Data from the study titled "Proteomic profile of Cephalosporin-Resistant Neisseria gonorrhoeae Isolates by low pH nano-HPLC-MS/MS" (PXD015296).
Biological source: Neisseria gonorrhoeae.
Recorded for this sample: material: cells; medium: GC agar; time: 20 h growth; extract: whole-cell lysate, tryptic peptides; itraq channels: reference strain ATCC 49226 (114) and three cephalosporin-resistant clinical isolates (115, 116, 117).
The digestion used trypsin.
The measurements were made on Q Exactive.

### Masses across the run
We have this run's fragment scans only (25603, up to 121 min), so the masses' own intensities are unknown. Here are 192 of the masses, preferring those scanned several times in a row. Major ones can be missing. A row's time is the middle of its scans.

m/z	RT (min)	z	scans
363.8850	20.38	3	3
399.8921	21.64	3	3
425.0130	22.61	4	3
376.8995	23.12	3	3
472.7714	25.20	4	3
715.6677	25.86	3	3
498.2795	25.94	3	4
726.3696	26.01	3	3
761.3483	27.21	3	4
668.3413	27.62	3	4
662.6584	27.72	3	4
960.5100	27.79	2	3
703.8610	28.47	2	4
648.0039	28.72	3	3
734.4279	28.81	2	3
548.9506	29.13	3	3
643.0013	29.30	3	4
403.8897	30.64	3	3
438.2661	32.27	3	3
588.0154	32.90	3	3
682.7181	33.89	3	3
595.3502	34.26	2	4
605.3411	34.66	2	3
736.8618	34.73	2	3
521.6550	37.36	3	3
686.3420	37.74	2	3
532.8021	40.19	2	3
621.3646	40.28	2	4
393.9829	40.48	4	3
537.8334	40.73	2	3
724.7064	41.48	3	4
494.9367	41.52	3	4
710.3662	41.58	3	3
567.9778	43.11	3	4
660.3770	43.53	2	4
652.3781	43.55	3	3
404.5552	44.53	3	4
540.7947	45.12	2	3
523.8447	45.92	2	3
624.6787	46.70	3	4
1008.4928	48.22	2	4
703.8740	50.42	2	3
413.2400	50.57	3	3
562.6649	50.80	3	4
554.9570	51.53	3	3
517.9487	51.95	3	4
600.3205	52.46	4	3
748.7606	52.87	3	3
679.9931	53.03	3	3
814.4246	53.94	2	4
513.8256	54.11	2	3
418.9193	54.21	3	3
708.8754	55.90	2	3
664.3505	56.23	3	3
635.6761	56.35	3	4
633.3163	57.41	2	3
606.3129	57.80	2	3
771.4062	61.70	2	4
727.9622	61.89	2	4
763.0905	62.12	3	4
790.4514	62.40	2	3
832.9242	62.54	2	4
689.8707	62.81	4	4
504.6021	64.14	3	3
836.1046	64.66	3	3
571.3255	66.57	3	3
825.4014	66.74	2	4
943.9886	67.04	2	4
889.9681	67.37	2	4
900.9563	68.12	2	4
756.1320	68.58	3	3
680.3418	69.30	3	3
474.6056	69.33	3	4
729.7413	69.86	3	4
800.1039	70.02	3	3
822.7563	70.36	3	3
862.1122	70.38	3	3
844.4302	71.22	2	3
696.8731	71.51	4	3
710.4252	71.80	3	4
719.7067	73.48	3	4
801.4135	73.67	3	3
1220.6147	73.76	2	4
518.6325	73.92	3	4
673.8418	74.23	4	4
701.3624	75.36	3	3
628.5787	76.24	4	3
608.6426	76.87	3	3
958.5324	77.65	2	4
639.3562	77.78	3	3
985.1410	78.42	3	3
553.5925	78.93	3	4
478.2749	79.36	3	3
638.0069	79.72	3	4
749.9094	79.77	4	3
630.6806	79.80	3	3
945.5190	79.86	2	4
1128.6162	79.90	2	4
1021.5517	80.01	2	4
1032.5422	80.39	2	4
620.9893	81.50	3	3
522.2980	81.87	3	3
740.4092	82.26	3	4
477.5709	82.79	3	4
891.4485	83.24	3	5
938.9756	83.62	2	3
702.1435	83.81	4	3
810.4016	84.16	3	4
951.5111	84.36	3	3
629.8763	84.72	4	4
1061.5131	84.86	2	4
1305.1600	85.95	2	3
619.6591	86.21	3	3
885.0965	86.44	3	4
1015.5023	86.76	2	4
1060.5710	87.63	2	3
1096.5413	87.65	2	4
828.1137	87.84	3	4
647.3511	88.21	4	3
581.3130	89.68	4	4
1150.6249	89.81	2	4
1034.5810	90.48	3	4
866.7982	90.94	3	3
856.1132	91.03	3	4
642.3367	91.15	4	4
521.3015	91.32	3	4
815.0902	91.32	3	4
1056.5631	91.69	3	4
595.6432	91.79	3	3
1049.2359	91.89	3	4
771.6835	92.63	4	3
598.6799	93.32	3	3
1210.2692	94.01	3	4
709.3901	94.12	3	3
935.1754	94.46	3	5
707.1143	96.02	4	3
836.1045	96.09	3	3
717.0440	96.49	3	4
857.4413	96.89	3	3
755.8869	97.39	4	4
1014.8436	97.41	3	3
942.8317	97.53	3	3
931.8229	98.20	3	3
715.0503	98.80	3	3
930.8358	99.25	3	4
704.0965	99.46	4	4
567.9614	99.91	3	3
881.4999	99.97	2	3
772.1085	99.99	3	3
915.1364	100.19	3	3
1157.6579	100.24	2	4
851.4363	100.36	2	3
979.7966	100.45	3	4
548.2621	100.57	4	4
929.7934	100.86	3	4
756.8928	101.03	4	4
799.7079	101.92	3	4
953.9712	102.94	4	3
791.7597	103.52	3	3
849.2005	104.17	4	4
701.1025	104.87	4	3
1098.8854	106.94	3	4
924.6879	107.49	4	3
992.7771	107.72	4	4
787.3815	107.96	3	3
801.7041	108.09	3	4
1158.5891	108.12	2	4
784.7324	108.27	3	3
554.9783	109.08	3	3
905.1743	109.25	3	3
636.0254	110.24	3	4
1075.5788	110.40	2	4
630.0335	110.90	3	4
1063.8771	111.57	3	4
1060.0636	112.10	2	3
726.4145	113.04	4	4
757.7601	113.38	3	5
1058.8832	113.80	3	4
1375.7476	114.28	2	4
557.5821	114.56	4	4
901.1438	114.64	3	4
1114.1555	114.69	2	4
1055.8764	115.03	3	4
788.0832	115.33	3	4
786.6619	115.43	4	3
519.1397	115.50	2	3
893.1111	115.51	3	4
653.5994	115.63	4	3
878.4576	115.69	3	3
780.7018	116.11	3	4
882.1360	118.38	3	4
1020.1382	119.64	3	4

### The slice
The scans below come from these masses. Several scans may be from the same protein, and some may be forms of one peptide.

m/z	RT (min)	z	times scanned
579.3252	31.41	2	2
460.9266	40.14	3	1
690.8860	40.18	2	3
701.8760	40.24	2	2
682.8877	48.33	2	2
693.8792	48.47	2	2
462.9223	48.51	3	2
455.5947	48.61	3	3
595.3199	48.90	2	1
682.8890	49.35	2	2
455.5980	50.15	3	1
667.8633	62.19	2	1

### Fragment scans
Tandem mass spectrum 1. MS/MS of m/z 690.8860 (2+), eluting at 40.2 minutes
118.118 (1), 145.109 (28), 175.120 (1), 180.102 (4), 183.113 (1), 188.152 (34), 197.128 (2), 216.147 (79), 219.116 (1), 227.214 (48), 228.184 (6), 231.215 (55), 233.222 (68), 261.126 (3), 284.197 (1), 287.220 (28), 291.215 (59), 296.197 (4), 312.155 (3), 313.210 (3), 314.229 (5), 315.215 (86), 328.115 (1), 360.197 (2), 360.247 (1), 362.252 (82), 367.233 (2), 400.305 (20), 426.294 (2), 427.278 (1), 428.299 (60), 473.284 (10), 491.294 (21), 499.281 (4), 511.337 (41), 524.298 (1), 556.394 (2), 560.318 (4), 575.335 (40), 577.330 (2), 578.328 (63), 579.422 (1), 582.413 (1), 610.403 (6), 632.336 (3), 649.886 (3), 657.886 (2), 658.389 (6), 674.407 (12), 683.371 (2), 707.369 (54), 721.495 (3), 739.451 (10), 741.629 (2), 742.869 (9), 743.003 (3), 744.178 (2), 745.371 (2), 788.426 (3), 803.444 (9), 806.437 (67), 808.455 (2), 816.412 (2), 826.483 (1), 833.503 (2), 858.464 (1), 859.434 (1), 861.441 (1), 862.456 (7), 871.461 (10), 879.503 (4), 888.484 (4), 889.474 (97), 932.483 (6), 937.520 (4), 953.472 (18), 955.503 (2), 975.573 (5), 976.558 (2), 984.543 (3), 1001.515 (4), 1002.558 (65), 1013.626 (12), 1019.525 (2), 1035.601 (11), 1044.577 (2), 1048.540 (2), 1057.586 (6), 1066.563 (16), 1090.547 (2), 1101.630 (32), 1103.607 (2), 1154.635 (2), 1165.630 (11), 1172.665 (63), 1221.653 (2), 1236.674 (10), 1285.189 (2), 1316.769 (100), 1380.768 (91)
Assignments:
291.215	y1 +K(+144.10)
362.252	y2 +A
491.294	y3 +E
578.328	y4 +S
707.369	y5 +E
806.437	y6 +V
953.472	y7 +M(+15.99)
1066.563	y8 +L
1165.630	y9 +V
216.147	b1 +(+144.10)-A
315.215	b2 +V
428.299	b3 +L
575.335	b4 +M(+15.99)
674.407	b5 +V
803.444	b6 +E
1019.525	b8 +SE
473.284	y3-H2O
560.318	y4-H2O
788.426	y6-H2O
889.474	y7-CH4SO
1002.558	y8-CH4SO
1048.540	y8-H2O
1101.630	y9-CH4SO
511.337	b4-CH4SO
610.403	b5-CH4SO
739.451	b6-CH4SO
826.483	b7-CH4SO
1001.515	b8-H2O
188.152	a1
287.220	a2
400.305	a3
1380.768	precursor
261.126	int. LM(+15.99)
360.197	int. VLM(+15.99)
145.109	cleaved tag
Potential peptides:
* (+144.10)-AVLM(+15.99)VESEAK(+144.10)	99%

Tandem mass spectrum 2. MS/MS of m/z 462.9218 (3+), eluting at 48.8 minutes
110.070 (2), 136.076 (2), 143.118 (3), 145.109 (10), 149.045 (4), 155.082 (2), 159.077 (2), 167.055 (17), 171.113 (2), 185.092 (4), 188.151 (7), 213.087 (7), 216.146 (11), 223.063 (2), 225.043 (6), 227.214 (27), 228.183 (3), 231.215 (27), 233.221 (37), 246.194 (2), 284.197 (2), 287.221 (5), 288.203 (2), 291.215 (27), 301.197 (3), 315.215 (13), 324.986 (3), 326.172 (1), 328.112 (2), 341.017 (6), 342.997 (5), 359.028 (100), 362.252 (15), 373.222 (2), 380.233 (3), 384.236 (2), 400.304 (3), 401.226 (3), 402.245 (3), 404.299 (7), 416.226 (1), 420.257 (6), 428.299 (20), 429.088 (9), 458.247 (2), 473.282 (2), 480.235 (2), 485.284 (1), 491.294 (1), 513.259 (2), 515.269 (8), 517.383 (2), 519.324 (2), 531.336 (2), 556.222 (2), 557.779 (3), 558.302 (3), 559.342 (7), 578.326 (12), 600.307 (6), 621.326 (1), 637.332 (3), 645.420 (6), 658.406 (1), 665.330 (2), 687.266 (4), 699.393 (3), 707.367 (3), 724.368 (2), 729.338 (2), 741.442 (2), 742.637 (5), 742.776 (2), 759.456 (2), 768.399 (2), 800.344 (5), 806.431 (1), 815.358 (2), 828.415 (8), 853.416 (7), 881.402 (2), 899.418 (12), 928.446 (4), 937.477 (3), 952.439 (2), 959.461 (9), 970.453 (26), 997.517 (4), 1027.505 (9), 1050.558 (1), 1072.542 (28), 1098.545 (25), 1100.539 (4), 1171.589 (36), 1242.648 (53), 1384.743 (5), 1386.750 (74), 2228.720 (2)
Relative to scan 1, the neutral mass is about 5.99 Da heavier. Recurring here: scan 1's b1, b2, b3, y1, y2, y3 and y4. Moved by the same mass: that scan's y7 to 959.461, y8 to 1072.542.
Assignments:
291.215	y1 +K(+144.10)
362.252	y2 +A
491.294	y3 +E
578.326	y4 +S
828.415	y6 +VE(+21.98)
959.461	y7 +M
480.235	y7²⁺
1072.542	y8 +L
216.146	b1 +(+144.10)-A
315.215	b2 +V
428.299	b3 +L
559.342	b4 +M
658.406	b5 +V
473.282	y3-H2O
188.151	a1
287.221	a2
400.304	a3
1386.750	precursor
145.109	cleaved tag
Potential peptides:
* (+144.10)-AVLMVESEAK(+144.10) plus a sodium ion in place of a proton (+21.982 Da), site not determined	90%

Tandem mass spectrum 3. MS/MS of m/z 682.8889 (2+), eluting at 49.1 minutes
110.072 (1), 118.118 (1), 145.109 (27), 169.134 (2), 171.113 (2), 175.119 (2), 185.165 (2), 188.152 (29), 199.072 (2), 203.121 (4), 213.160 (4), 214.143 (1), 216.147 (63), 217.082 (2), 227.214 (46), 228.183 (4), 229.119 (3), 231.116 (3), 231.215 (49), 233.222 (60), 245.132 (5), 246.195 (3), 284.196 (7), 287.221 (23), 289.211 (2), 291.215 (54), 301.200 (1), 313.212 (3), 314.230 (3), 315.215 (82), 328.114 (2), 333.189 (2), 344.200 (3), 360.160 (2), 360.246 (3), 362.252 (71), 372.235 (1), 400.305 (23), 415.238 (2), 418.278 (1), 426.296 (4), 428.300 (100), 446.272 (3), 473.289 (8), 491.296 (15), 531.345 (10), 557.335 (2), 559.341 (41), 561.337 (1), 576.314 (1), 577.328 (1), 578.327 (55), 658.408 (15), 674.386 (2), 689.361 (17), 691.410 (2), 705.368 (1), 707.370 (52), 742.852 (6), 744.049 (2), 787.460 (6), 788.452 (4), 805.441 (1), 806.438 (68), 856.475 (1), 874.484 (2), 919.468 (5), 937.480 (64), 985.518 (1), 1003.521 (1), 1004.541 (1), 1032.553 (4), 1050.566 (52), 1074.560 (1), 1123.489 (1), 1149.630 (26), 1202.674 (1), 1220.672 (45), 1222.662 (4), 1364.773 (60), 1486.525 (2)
Against scan 1, the neutral mass is about 15.99 Da lighter. Shared peaks include that scan's b2, b3, y1, y2, y3, y4, y5 and y6. Moved by the same mass: scan 1's b4 to 559.341, b5 to 658.408, b8 to 1003.521, y7 to 937.480, y8 to 1050.566.
Assignments:
291.215	y1 +K(+144.10)
362.252	y2 +A
491.296	y3 +E
578.327	y4 +S
707.370	y5 +E
806.438	y6 +V
937.480	y7 +M
1050.566	y8 +L
1149.630	y9 +V
216.147	b1 +(+144.10)-A
315.215	b2 +V
428.300	b3 +L
559.341	b4 +M
658.408	b5 +V
874.484	b7 +ES
1003.521	b8 +E
1074.560	b9 +A
473.289	y3-H2O
689.361	y5-H2O
919.468	y7-H2O
1032.553	y8-H2O
856.475	b7-H2O
985.518	b8-H2O
188.152	a1
287.221	a2
400.305	a3
531.345	a4
1364.773	precursor
185.165	int. VL-CO
199.072	int. ES-H2O
203.121	int. MV-CO
213.160	int. VL
217.082	int. ES
229.119	int. VE
231.116	int. MV
245.132	int. LM
344.200	int. VLM
360.160	int. MVE
145.109	cleaved tag
Potential peptides:
* (+144.10)-AVLMVESEAK(+144.10)	99%

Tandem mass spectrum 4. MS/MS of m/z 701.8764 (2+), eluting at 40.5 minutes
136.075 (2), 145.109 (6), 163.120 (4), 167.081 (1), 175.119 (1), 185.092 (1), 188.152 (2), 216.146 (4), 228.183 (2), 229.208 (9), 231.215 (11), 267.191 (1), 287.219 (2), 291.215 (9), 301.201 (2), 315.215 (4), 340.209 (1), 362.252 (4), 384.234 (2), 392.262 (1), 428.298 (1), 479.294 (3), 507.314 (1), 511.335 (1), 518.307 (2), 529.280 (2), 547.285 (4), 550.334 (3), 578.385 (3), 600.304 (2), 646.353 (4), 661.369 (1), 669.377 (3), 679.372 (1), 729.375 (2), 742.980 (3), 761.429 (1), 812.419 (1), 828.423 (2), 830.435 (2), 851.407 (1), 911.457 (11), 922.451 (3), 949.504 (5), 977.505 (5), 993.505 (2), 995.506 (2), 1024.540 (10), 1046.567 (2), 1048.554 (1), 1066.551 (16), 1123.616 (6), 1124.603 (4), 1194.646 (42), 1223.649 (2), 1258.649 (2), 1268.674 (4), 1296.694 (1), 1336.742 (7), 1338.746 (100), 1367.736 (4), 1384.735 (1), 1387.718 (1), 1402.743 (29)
Assignments:
291.215	y1 +K(+144.10)
362.252	y2 +A
600.304	y4 +SE(+21.98)
828.423	y6 +VE
216.146	b1 +(+144.10)-A
315.215	b2 +V
428.298	b3 +L
911.457	y7-CH4SO
1024.540	y8-CH4SO
1123.616	y9-CH4SO
511.335	b4-CH4SO
977.505	b8-CH4SO
188.152	a1
287.219	a2
1402.743	precursor
145.109	cleaved tag
Potential peptides:
* (+144.10)-AVLM(+15.99)VESEAK(+144.10) with a sodium ion in place of a proton (+21.982 Da); the site is not settled	40%

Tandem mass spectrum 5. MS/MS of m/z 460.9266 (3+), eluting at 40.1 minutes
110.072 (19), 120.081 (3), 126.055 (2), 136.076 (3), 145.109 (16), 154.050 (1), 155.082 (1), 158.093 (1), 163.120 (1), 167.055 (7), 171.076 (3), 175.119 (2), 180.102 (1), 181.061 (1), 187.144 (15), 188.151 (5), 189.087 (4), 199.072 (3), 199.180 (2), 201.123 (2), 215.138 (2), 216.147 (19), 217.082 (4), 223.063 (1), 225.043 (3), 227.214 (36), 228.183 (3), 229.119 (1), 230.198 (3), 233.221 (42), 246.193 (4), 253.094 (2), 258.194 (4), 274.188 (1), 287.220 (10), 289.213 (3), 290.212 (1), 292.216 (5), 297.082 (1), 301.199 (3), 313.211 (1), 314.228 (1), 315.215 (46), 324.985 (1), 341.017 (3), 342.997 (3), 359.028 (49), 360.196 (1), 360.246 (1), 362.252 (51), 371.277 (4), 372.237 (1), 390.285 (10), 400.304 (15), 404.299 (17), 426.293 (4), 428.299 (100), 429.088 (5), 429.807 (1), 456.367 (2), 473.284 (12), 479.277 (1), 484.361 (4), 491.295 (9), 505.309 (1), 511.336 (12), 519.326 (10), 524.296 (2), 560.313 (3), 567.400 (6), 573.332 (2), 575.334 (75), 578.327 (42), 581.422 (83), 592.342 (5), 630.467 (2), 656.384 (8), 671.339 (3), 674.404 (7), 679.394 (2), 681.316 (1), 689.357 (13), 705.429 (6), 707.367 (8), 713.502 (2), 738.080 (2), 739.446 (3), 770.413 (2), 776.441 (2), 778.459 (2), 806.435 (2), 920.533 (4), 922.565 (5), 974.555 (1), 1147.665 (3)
Same neutral mass as scan 1, in a different charge state and at about the same time. The peaks in common include that scan's b3, b4, b5, y2, y3, y4, y5 and y6.
Assignments:
362.252	y2 +AK(+144.10)
491.295	y3 +E
578.327	y4 +S
707.367	y5 +E
806.435	y6 +V
216.147	b1 +(+144.10)-A
315.215	b2 +V
428.299	b3 +L
575.334	b4 +M(+15.99)
674.404	b5 +V
274.188	y1-NH3
473.284	y3-H2O
560.313	y4-H2O
689.357	y5-H2O
511.336	b4-CH4SO
739.446	b6-CH4SO
188.151	a1
287.220	a2
400.304	a3
189.087	int. ES-CO
199.072	int. ES-H2O
201.123	int. VE-CO
217.082	int. ES
229.119	int. VE
360.196	int. VLM(+15.99)
145.109	cleaved tag
Potential peptides:
* (+144.10)-AVLM(+15.99)VESEAK(+144.10)	99%

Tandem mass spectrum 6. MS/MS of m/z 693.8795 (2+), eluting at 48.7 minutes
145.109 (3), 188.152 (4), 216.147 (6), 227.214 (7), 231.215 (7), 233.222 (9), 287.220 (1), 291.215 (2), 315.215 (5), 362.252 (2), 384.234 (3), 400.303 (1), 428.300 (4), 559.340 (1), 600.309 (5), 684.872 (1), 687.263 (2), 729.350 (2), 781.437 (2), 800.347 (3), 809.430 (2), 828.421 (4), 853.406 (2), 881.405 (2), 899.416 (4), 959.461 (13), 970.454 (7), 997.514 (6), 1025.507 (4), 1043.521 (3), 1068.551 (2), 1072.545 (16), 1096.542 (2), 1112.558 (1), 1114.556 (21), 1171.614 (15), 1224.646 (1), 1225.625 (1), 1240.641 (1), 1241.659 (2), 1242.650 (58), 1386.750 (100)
Same neutral mass as scan 2, at another charge and at about the same time. A modification may sit on another residue here, which would move the fragments between the two sites. Shared peaks include scan 2's b2, b3, b4, y1, y2, y6, y7 and y8.
Assignments:
291.215	y1 +K(+144.10)
362.252	y2 +A
600.309	y4 +SE(+21.98)
729.350	y5 +E
828.421	y6 +V
959.461	y7 +M
1072.545	y8 +L
1171.614	y9 +V
216.147	b1 +(+144.10)-A
315.215	b2 +V
428.300	b3 +L
559.340	b4 +M
1025.507	b8
1096.542	b9 +A
188.152	a1
287.220	a2
400.303	a3
997.514	a8
1068.551	a9
684.872	precursor-H2O²⁺
1386.750	precursor
145.109	cleaved tag
Potential peptides:
* (+144.10)-AVLMVESEAK(+144.10) + a sodium ion in place of a proton (+21.982 Da) (site open)	90%

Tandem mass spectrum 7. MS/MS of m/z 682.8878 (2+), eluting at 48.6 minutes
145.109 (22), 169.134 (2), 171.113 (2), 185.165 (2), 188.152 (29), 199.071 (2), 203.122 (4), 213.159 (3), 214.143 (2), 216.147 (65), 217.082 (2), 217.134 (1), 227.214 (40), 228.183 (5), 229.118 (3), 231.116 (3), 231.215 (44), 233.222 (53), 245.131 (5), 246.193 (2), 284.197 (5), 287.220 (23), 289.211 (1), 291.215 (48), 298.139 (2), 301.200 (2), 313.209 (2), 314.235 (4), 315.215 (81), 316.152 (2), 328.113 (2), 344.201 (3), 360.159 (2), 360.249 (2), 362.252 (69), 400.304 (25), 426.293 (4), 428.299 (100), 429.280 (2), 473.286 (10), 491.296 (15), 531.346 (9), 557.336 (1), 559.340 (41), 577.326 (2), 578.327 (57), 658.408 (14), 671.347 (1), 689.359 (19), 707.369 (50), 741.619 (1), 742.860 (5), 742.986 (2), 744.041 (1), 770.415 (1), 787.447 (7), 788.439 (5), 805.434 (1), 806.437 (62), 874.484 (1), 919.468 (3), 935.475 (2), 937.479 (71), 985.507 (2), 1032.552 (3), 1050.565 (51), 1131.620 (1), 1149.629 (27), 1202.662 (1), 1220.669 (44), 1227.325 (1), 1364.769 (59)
Same precursor as scan 3. Shared peaks include scan 3's y2, y3, y4, y5, y6, y7, y8 and y9.
Assignments:
291.215	y1 +K(+144.10)
362.252	y2 +A
491.296	y3 +E
578.327	y4 +S
707.369	y5 +E
806.437	y6 +V
937.479	y7 +M
1050.565	y8 +L
1149.629	y9 +V
216.147	b1 +(+144.10)-A
315.215	b2 +V
428.299	b3 +L
559.340	b4 +M
658.408	b5 +V
787.447	b6 +E
874.484	b7 +S
473.286	y3-H2O
689.359	y5-H2O
919.468	y7-H2O
1032.552	y8-H2O
1131.620	y9-H2O
985.507	b8-H2O
188.152	a1
287.220	a2
400.304	a3
531.346	a4
1364.769	precursor
185.165	int. VL-CO
199.071	int. ES-H2O
203.122	int. MV-CO
213.159	int. VL
217.082	int. ES
229.118	int. VE
231.116	int. MV
245.131	int. LM
298.139	int. VES-H2O
316.152	int. VES
344.201	int. VLM
360.159	int. MVE
145.109	cleaved tag
Potential peptides:
* (+144.10)-AVLMVESEAK(+144.10)	99%

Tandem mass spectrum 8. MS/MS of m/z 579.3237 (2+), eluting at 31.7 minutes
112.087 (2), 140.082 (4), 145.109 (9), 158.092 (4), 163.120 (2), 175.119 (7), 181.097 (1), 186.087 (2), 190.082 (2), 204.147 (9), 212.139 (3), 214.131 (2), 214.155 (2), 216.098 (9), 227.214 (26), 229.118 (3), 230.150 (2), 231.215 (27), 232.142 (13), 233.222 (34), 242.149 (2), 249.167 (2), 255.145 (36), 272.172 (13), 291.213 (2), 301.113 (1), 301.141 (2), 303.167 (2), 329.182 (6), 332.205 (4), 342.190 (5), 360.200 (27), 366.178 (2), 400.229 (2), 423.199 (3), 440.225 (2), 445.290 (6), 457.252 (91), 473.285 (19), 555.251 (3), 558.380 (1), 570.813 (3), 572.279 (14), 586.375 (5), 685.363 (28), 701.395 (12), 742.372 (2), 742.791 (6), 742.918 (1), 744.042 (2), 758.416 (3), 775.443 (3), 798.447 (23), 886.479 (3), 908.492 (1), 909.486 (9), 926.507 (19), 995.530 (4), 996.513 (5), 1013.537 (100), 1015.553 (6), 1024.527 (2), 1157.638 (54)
Assignments:
175.119	y1 +R
272.172	y2 +P
400.229	y3 +Q
457.252	y4 +G
572.279	y5 +D
685.363	y6 +L
798.447	y7 +I
926.507	y8 +Q
232.142	b1 +(+144.10)-S
360.200	b2 +Q
473.285	b3 +I
701.395	b5 +LD
758.416	b6 +G
886.479	b7 +Q
158.092	y1-NH3
255.145	y2-NH3
440.225	y4-NH3
555.251	y5-NH3
908.492	y8-H2O
909.486	y8-NH3
342.190	b2-H2O
204.147	a1
332.205	a2
445.290	a3
570.813	precursor-NH3²⁺
1157.638	precursor
186.087	int. GQ
214.155	int. QI-CO
229.118	int. LD
242.149	int. QI
301.113	int. DGQ
112.087	immonium R-NH3
145.109	cleaved tag
Potential peptides:
* (+144.10)-SQILDGQPR	99%

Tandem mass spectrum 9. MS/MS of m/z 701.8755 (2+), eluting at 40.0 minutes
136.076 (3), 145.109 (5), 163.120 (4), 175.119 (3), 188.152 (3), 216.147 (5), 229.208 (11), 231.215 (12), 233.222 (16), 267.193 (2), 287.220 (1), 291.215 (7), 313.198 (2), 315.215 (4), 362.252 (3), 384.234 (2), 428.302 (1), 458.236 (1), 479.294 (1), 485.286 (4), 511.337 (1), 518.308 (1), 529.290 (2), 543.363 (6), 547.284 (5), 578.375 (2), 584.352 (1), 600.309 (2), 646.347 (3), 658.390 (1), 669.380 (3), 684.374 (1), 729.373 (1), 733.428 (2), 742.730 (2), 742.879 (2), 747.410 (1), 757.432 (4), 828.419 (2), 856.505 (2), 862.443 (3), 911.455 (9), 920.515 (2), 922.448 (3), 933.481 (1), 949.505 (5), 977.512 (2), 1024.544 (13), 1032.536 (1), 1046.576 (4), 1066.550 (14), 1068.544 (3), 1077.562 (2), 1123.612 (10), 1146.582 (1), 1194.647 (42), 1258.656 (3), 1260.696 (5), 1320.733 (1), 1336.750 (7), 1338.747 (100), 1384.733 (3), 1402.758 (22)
Assignments:
291.215	y1 +K(+144.10)
362.252	y2 +A
600.309	y4 +SE(+21.98)
828.419	y6 +VE
216.147	b1 +(+144.10)-A
315.215	b2 +V
428.302	b3 +L
911.455	y7-CH4SO
1024.544	y8-CH4SO
1123.612	y9-CH4SO
511.337	b4-CH4SO
188.152	a1
287.220	a2
145.109	cleaved tag
Potential peptides:
* (+144.10)-AVLM(+15.99)VESEAK(+144.10) with a sodium ion in place of a proton (+21.982 Da) (unlocalised)	40%

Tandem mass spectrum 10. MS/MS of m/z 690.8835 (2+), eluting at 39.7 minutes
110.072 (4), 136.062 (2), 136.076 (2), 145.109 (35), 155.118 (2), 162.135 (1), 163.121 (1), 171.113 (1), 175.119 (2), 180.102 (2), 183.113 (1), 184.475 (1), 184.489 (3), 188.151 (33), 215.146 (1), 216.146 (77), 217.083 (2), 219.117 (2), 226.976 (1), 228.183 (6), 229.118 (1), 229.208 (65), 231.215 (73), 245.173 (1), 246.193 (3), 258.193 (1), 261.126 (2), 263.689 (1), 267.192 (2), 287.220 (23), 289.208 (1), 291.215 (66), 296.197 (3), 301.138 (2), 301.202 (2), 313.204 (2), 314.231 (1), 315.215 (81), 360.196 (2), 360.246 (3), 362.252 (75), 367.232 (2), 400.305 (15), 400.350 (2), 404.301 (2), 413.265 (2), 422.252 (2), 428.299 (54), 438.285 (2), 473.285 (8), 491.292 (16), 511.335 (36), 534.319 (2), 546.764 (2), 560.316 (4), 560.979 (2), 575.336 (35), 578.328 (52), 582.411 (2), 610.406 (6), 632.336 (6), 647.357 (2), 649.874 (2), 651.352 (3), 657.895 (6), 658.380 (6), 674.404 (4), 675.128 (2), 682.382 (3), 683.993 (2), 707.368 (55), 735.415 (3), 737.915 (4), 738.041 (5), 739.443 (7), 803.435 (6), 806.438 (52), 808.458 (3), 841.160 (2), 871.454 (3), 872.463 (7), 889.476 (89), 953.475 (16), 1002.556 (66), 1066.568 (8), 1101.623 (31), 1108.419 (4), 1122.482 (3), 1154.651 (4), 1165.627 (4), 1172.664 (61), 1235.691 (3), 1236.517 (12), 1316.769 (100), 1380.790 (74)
The same precursor as scan 1. The peaks in common include scan 1's y1, y2, y3, y4, y5, y6, y7 and y9.
Assignments:
291.215	y1 +K(+144.10)
362.252	y2 +A
491.292	y3 +E
578.328	y4 +S
707.368	y5 +E
806.438	y6 +V
953.475	y7 +M(+15.99)
1165.627	y9 +VL
216.146	b1 +(+144.10)-A
315.215	b2 +V
428.299	b3 +L
575.336	b4 +M(+15.99)
674.404	b5 +V
473.285	y3-H2O
560.316	y4-H2O
889.476	y7-CH4SO
1002.556	y8-CH4SO
1101.623	y9-CH4SO
511.335	b4-CH4SO
610.406	b5-CH4SO
739.443	b6-CH4SO
872.463	b7-H2O
188.151	a1
287.220	a2
400.305	a3
217.083	int. ES
229.118	int. VE
261.126	int. LM(+15.99)
360.196	int. VLM(+15.99)
145.109	cleaved tag
Potential peptides:
* (+144.10)-AVLM(+15.99)VESEAK(+144.10)	99%

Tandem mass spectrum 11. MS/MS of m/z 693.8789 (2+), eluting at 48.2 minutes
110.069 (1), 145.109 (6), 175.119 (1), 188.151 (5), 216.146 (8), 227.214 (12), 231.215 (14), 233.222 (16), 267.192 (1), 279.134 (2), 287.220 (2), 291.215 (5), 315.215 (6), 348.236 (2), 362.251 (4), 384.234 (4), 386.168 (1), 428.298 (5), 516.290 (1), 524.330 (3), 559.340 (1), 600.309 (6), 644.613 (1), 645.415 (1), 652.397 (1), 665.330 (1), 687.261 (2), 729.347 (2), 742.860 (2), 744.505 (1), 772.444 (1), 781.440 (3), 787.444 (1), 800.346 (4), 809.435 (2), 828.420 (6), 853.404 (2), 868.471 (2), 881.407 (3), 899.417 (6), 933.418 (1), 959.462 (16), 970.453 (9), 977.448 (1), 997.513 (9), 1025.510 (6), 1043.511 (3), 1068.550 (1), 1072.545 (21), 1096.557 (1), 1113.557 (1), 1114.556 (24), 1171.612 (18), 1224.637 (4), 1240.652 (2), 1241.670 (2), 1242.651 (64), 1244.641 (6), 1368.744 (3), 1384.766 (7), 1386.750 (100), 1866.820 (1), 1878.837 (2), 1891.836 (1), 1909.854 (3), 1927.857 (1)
Same neutral mass as scan 2, at another charge. A modification may sit on another residue here, which would move the fragments between the two sites. Recurring here: that scan's b2, b3, b4, y1, y2, y6, y7 and y8.
Assignments:
291.215	y1 +K(+144.10)
362.251	y2 +A
600.309	y4 +SE(+21.98)
729.347	y5 +E
828.420	y6 +V
959.462	y7 +M
1072.545	y8 +L
1171.612	y9 +V
216.146	b1 +(+144.10)-A
315.215	b2 +V
428.298	b3 +L
559.340	b4 +M
787.444	b6 +VE
1025.510	b8 +SE(+21.98)
188.151	a1
287.220	a2
997.513	a8
1386.750	precursor
145.109	cleaved tag
Potential peptides:
* (+144.10)-AVLMVESEAK(+144.10) with a sodium ion in place of a proton (+21.982 Da); the site is not settled	90%

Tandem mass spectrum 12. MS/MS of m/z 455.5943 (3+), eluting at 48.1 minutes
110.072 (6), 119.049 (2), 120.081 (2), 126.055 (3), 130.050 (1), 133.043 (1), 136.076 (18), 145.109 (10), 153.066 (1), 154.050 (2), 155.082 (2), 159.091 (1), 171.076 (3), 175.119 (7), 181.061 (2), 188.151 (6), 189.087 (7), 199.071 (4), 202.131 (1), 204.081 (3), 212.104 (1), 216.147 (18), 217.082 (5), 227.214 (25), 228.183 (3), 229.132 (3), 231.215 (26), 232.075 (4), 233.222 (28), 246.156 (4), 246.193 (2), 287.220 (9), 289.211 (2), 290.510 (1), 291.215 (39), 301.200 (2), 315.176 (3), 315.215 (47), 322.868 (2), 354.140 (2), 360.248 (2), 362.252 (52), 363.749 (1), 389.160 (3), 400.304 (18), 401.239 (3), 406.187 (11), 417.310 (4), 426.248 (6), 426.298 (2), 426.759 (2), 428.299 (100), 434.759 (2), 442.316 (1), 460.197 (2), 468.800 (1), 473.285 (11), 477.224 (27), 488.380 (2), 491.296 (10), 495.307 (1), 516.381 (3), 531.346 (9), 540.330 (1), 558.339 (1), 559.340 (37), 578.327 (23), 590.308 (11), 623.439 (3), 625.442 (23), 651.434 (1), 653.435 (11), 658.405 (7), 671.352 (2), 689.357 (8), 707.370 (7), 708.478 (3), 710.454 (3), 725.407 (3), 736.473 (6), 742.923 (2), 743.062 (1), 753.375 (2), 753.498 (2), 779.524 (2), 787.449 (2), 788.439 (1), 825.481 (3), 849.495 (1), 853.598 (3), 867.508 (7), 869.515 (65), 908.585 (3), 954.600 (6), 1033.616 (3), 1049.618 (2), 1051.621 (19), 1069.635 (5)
Same neutral mass as scan 7, at another charge and at about the same time. Recurring here: scan 7's b4, b5, b6, y1, y2, y3, y4 and y5.
Assignments:
291.215	y1 +K(+144.10)
362.252	y2 +A
491.296	y3 +E
578.327	y4 +S
707.370	y5 +E
216.147	b1 +(+144.10)-A
315.215	b2 +V
428.299	b3 +L
559.340	b4 +M
658.405	b5 +V
787.449	b6 +E
473.285	y3-H2O
689.357	y5-H2O
188.151	a1
287.220	a2
400.304	a3
531.346	a4
189.087	int. ES-CO
199.071	int. ES-H2O
217.082	int. ES
145.109	cleaved tag
Potential peptides:
* (+144.10)-AVLMVESEAK(+144.10)	99%
Probable co-eluting peptide: (+144.10)-K(+144.10)VHTDISYLAC(+57.02)AR, 4+, precursor 456.25. Ions: y1 175.119, y2 246.156, y3 406.187, y4 477.224, y5 590.308, b3 653.435, y6 753.375

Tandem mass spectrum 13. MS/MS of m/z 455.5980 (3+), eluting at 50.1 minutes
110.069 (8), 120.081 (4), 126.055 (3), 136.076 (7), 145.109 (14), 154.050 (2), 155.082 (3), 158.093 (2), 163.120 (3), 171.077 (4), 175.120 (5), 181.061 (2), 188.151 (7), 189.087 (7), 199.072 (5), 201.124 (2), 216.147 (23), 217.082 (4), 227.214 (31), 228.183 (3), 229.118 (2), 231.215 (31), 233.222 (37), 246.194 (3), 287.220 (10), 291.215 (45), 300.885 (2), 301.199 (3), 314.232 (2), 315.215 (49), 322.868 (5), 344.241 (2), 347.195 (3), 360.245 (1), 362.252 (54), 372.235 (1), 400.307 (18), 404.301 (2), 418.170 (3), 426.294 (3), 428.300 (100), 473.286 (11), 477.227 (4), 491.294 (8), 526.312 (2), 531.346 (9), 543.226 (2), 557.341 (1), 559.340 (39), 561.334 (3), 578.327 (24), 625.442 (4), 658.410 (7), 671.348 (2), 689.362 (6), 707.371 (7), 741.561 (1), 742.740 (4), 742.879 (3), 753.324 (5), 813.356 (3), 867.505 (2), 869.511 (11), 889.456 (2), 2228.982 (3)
Same neutral mass as scan 3, in a different charge state. The peaks in common include scan 3's b3, b4, b5, y1, y2, y3, y4 and y5.
Assignments:
291.215	y1 +K(+144.10)
362.252	y2 +A
491.294	y3 +E
578.327	y4 +S
707.371	y5 +E
216.147	b1 +(+144.10)-A
315.215	b2 +V
428.300	b3 +L
559.340	b4 +M
658.410	b5 +V
344.241	y2-H2O
473.286	y3-H2O
689.362	y5-H2O
188.151	a1
287.220	a2
400.307	a3
531.346	a4
189.087	int. ES-CO
199.072	int. ES-H2O
201.124	int. VE-CO
217.082	int. ES
229.118	int. VE
145.109	cleaved tag
Potential peptides:
* (+144.10)-AVLMVESEAK(+144.10)	90%

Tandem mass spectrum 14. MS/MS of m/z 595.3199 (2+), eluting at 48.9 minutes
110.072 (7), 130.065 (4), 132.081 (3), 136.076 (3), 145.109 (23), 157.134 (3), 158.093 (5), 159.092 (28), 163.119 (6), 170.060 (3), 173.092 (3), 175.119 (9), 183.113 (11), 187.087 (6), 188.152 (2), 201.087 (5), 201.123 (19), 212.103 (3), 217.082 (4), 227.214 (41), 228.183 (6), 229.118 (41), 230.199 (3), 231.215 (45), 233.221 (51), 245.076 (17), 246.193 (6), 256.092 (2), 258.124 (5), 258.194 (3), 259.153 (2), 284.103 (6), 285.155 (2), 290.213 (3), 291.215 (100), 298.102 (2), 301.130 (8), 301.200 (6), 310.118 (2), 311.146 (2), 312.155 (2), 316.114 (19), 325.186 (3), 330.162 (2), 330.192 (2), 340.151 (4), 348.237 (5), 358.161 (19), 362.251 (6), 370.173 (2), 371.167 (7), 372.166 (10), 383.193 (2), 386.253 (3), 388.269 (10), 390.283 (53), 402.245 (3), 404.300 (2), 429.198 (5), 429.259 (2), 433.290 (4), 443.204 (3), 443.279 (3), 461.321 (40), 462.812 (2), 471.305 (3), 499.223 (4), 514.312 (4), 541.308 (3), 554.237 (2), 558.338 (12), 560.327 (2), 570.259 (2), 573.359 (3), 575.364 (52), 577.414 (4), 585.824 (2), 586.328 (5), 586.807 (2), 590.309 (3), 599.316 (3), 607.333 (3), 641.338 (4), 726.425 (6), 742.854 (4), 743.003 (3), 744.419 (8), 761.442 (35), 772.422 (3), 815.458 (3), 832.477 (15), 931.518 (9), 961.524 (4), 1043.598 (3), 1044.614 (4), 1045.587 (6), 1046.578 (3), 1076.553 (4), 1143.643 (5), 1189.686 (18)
Assignments:
291.215	y1 +K(+144.10)
390.283	y2 +V
461.321	y3 +A
575.364	y4 +N
761.442	y5 +W
832.477	y6 +A
961.524	y7 +E
1076.553	y8 +D
229.118	b2 +LD
358.161	b3 +E
429.198	b4 +A
558.338	y4-NH3
744.419	y5-NH3
815.458	y6-NH3
340.151	b3-H2O
201.123	a2
330.162	a3
586.807	precursor-NH3²⁺
173.092	int. EA-CO
201.087	int. EA
217.082	int. DE-CO
245.076	int. DE
258.124	int. AW
285.155	int. NAV
298.102	int. DEA-H2O
301.130	int. WN
316.114	int. DEA
372.166	int. AWN
443.204	int. AWNA
159.092	immonium W
145.109	cleaved tag
Potential peptides:
* LDEAWNAVK(+144.10)	99%

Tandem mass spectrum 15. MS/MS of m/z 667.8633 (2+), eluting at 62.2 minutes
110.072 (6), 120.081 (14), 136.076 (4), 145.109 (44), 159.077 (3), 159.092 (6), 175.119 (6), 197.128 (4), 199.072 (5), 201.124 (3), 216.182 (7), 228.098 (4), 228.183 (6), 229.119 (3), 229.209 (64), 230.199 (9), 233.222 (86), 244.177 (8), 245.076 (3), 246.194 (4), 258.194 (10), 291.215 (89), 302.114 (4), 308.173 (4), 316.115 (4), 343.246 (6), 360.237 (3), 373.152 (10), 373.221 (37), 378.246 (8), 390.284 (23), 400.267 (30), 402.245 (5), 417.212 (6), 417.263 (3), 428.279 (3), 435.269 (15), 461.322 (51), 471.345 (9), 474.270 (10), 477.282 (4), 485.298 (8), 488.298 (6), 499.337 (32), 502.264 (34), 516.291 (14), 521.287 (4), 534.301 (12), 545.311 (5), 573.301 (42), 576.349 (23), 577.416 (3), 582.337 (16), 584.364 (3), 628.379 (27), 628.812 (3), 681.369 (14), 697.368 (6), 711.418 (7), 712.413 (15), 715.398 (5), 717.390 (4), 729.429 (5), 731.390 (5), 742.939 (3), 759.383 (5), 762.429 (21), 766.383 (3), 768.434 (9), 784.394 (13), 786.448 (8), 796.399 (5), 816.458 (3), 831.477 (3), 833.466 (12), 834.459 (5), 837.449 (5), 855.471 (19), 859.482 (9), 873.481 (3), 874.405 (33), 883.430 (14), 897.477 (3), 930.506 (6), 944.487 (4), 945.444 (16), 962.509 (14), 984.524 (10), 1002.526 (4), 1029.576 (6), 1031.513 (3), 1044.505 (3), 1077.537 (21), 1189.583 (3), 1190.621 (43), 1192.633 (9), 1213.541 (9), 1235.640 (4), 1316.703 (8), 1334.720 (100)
Compared with scan 14, the neutral mass is about 145.09 Da heavier. Shared peaks include scan 14's y1, y2 and y3.
Assignments:
291.215	y1 +K(+144.10)
390.284	y2 +V
461.322	y3 +A
576.349	y4 +N(+0.98)
762.429	y5 +W
833.466	y6 +A
962.509	y7 +E
1077.537	y8 +D
258.194	b1 +(+144.10)-L
373.221	b2 +D
502.264	b3 +E
573.301	b4 +A
759.383	b5 +W
874.405	b6 +N(+0.98)
945.444	b7 +A
1044.505	b8 +V
230.199	a1
474.270	a3
731.390	a5
1334.720	precursor
316.115	int. DEA
373.152	int. AWN(+0.98)
159.092	immonium W
145.109	cleaved tag
Potential peptides:
* (+144.10)-LDEAWN(+0.98)AVK(+144.10)	99%

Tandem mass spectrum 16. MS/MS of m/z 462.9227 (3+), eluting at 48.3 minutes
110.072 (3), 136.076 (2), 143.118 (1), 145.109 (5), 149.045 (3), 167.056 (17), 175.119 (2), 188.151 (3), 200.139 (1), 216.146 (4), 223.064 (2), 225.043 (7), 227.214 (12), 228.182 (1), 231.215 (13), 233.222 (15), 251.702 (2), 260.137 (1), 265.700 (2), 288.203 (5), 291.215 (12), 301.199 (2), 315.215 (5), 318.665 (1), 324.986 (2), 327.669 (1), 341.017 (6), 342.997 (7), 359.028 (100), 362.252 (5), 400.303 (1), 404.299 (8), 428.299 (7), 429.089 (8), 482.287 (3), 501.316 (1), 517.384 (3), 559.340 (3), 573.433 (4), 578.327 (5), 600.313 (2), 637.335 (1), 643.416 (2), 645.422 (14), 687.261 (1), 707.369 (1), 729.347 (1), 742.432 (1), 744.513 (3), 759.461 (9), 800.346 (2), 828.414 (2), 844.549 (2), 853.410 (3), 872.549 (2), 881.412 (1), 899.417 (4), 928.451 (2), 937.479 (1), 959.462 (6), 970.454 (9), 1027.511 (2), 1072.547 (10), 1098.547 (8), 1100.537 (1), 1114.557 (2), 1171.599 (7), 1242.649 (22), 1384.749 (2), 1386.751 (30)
The same neutral mass as scan 6, at another charge and at about the same time. A modification may sit on another residue here, which would move the fragments between the two sites. The peaks in common include that scan's b3, b4, y1, y2, y5, y6, y7 and y8.
Assignments:
291.215	y1 +K(+144.10)
362.252	y2 +A
578.327	y4 +SE
729.347	y5 +E(+21.98)
828.414	y6 +V
959.462	y7 +M
1072.547	y8 +L
216.146	b1 +(+144.10)-A
315.215	b2 +V
428.299	b3 +L
559.340	b4 +M
188.151	a1
400.303	a3
1386.751	precursor
145.109	cleaved tag
Potential peptides:
* (+144.10)-AVLMVESEAK(+144.10) with a sodium ion in place of a proton (+21.982 Da) (unlocalised)	90%

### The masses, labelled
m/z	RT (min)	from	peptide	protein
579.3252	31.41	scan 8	(+144.10)-SQILDGQPR	pnp
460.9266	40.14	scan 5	(+144.10)-AVLM(+15.99)VESEAK(+144.10)	pnp
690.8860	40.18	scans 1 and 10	(+144.10)-AVLM(+15.99)VESEAK(+144.10)	pnp
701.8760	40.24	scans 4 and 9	(+144.10)-AVLM(+15.99)VESEAK(+144.10) plus a sodium ion in place of a proton (+21.982 Da), site not determined (only a guess)	pnp, if the peptide is right
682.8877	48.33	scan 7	(+144.10)-AVLMVESEAK(+144.10)	pnp
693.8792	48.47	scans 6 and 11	(+144.10)-AVLMVESEAK(+144.10) and a sodium ion in place of a proton (+21.982 Da), position not fixed by the fragments	pnp
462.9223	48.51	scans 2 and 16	(+144.10)-AVLMVESEAK(+144.10), carrying a sodium ion in place of a proton (+21.982 Da) at an undetermined site	pnp
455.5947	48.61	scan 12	(+144.10)-AVLMVESEAK(+144.10)	pnp
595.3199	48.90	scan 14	LDEAWNAVK(+144.10)	pnp
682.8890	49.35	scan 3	(+144.10)-AVLMVESEAK(+144.10)	pnp
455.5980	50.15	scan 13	(+144.10)-AVLMVESEAK(+144.10)	pnp
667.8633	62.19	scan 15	(+144.10)-LDEAWN(+0.98)AVK(+144.10)	pnp

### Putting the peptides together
- Scans 1, 2, 3, 5, 6, 7, 8, 10, 11, 12, 13, 14, 15 and 16: 3 peptides of Polyribonucleotide nucleotidyltransferase (pnp, Q5F9Q7). These scans cover residues 185-194, 270-278 and 308-316 of its 706 residues. Scans 4 and 9 may belong here too.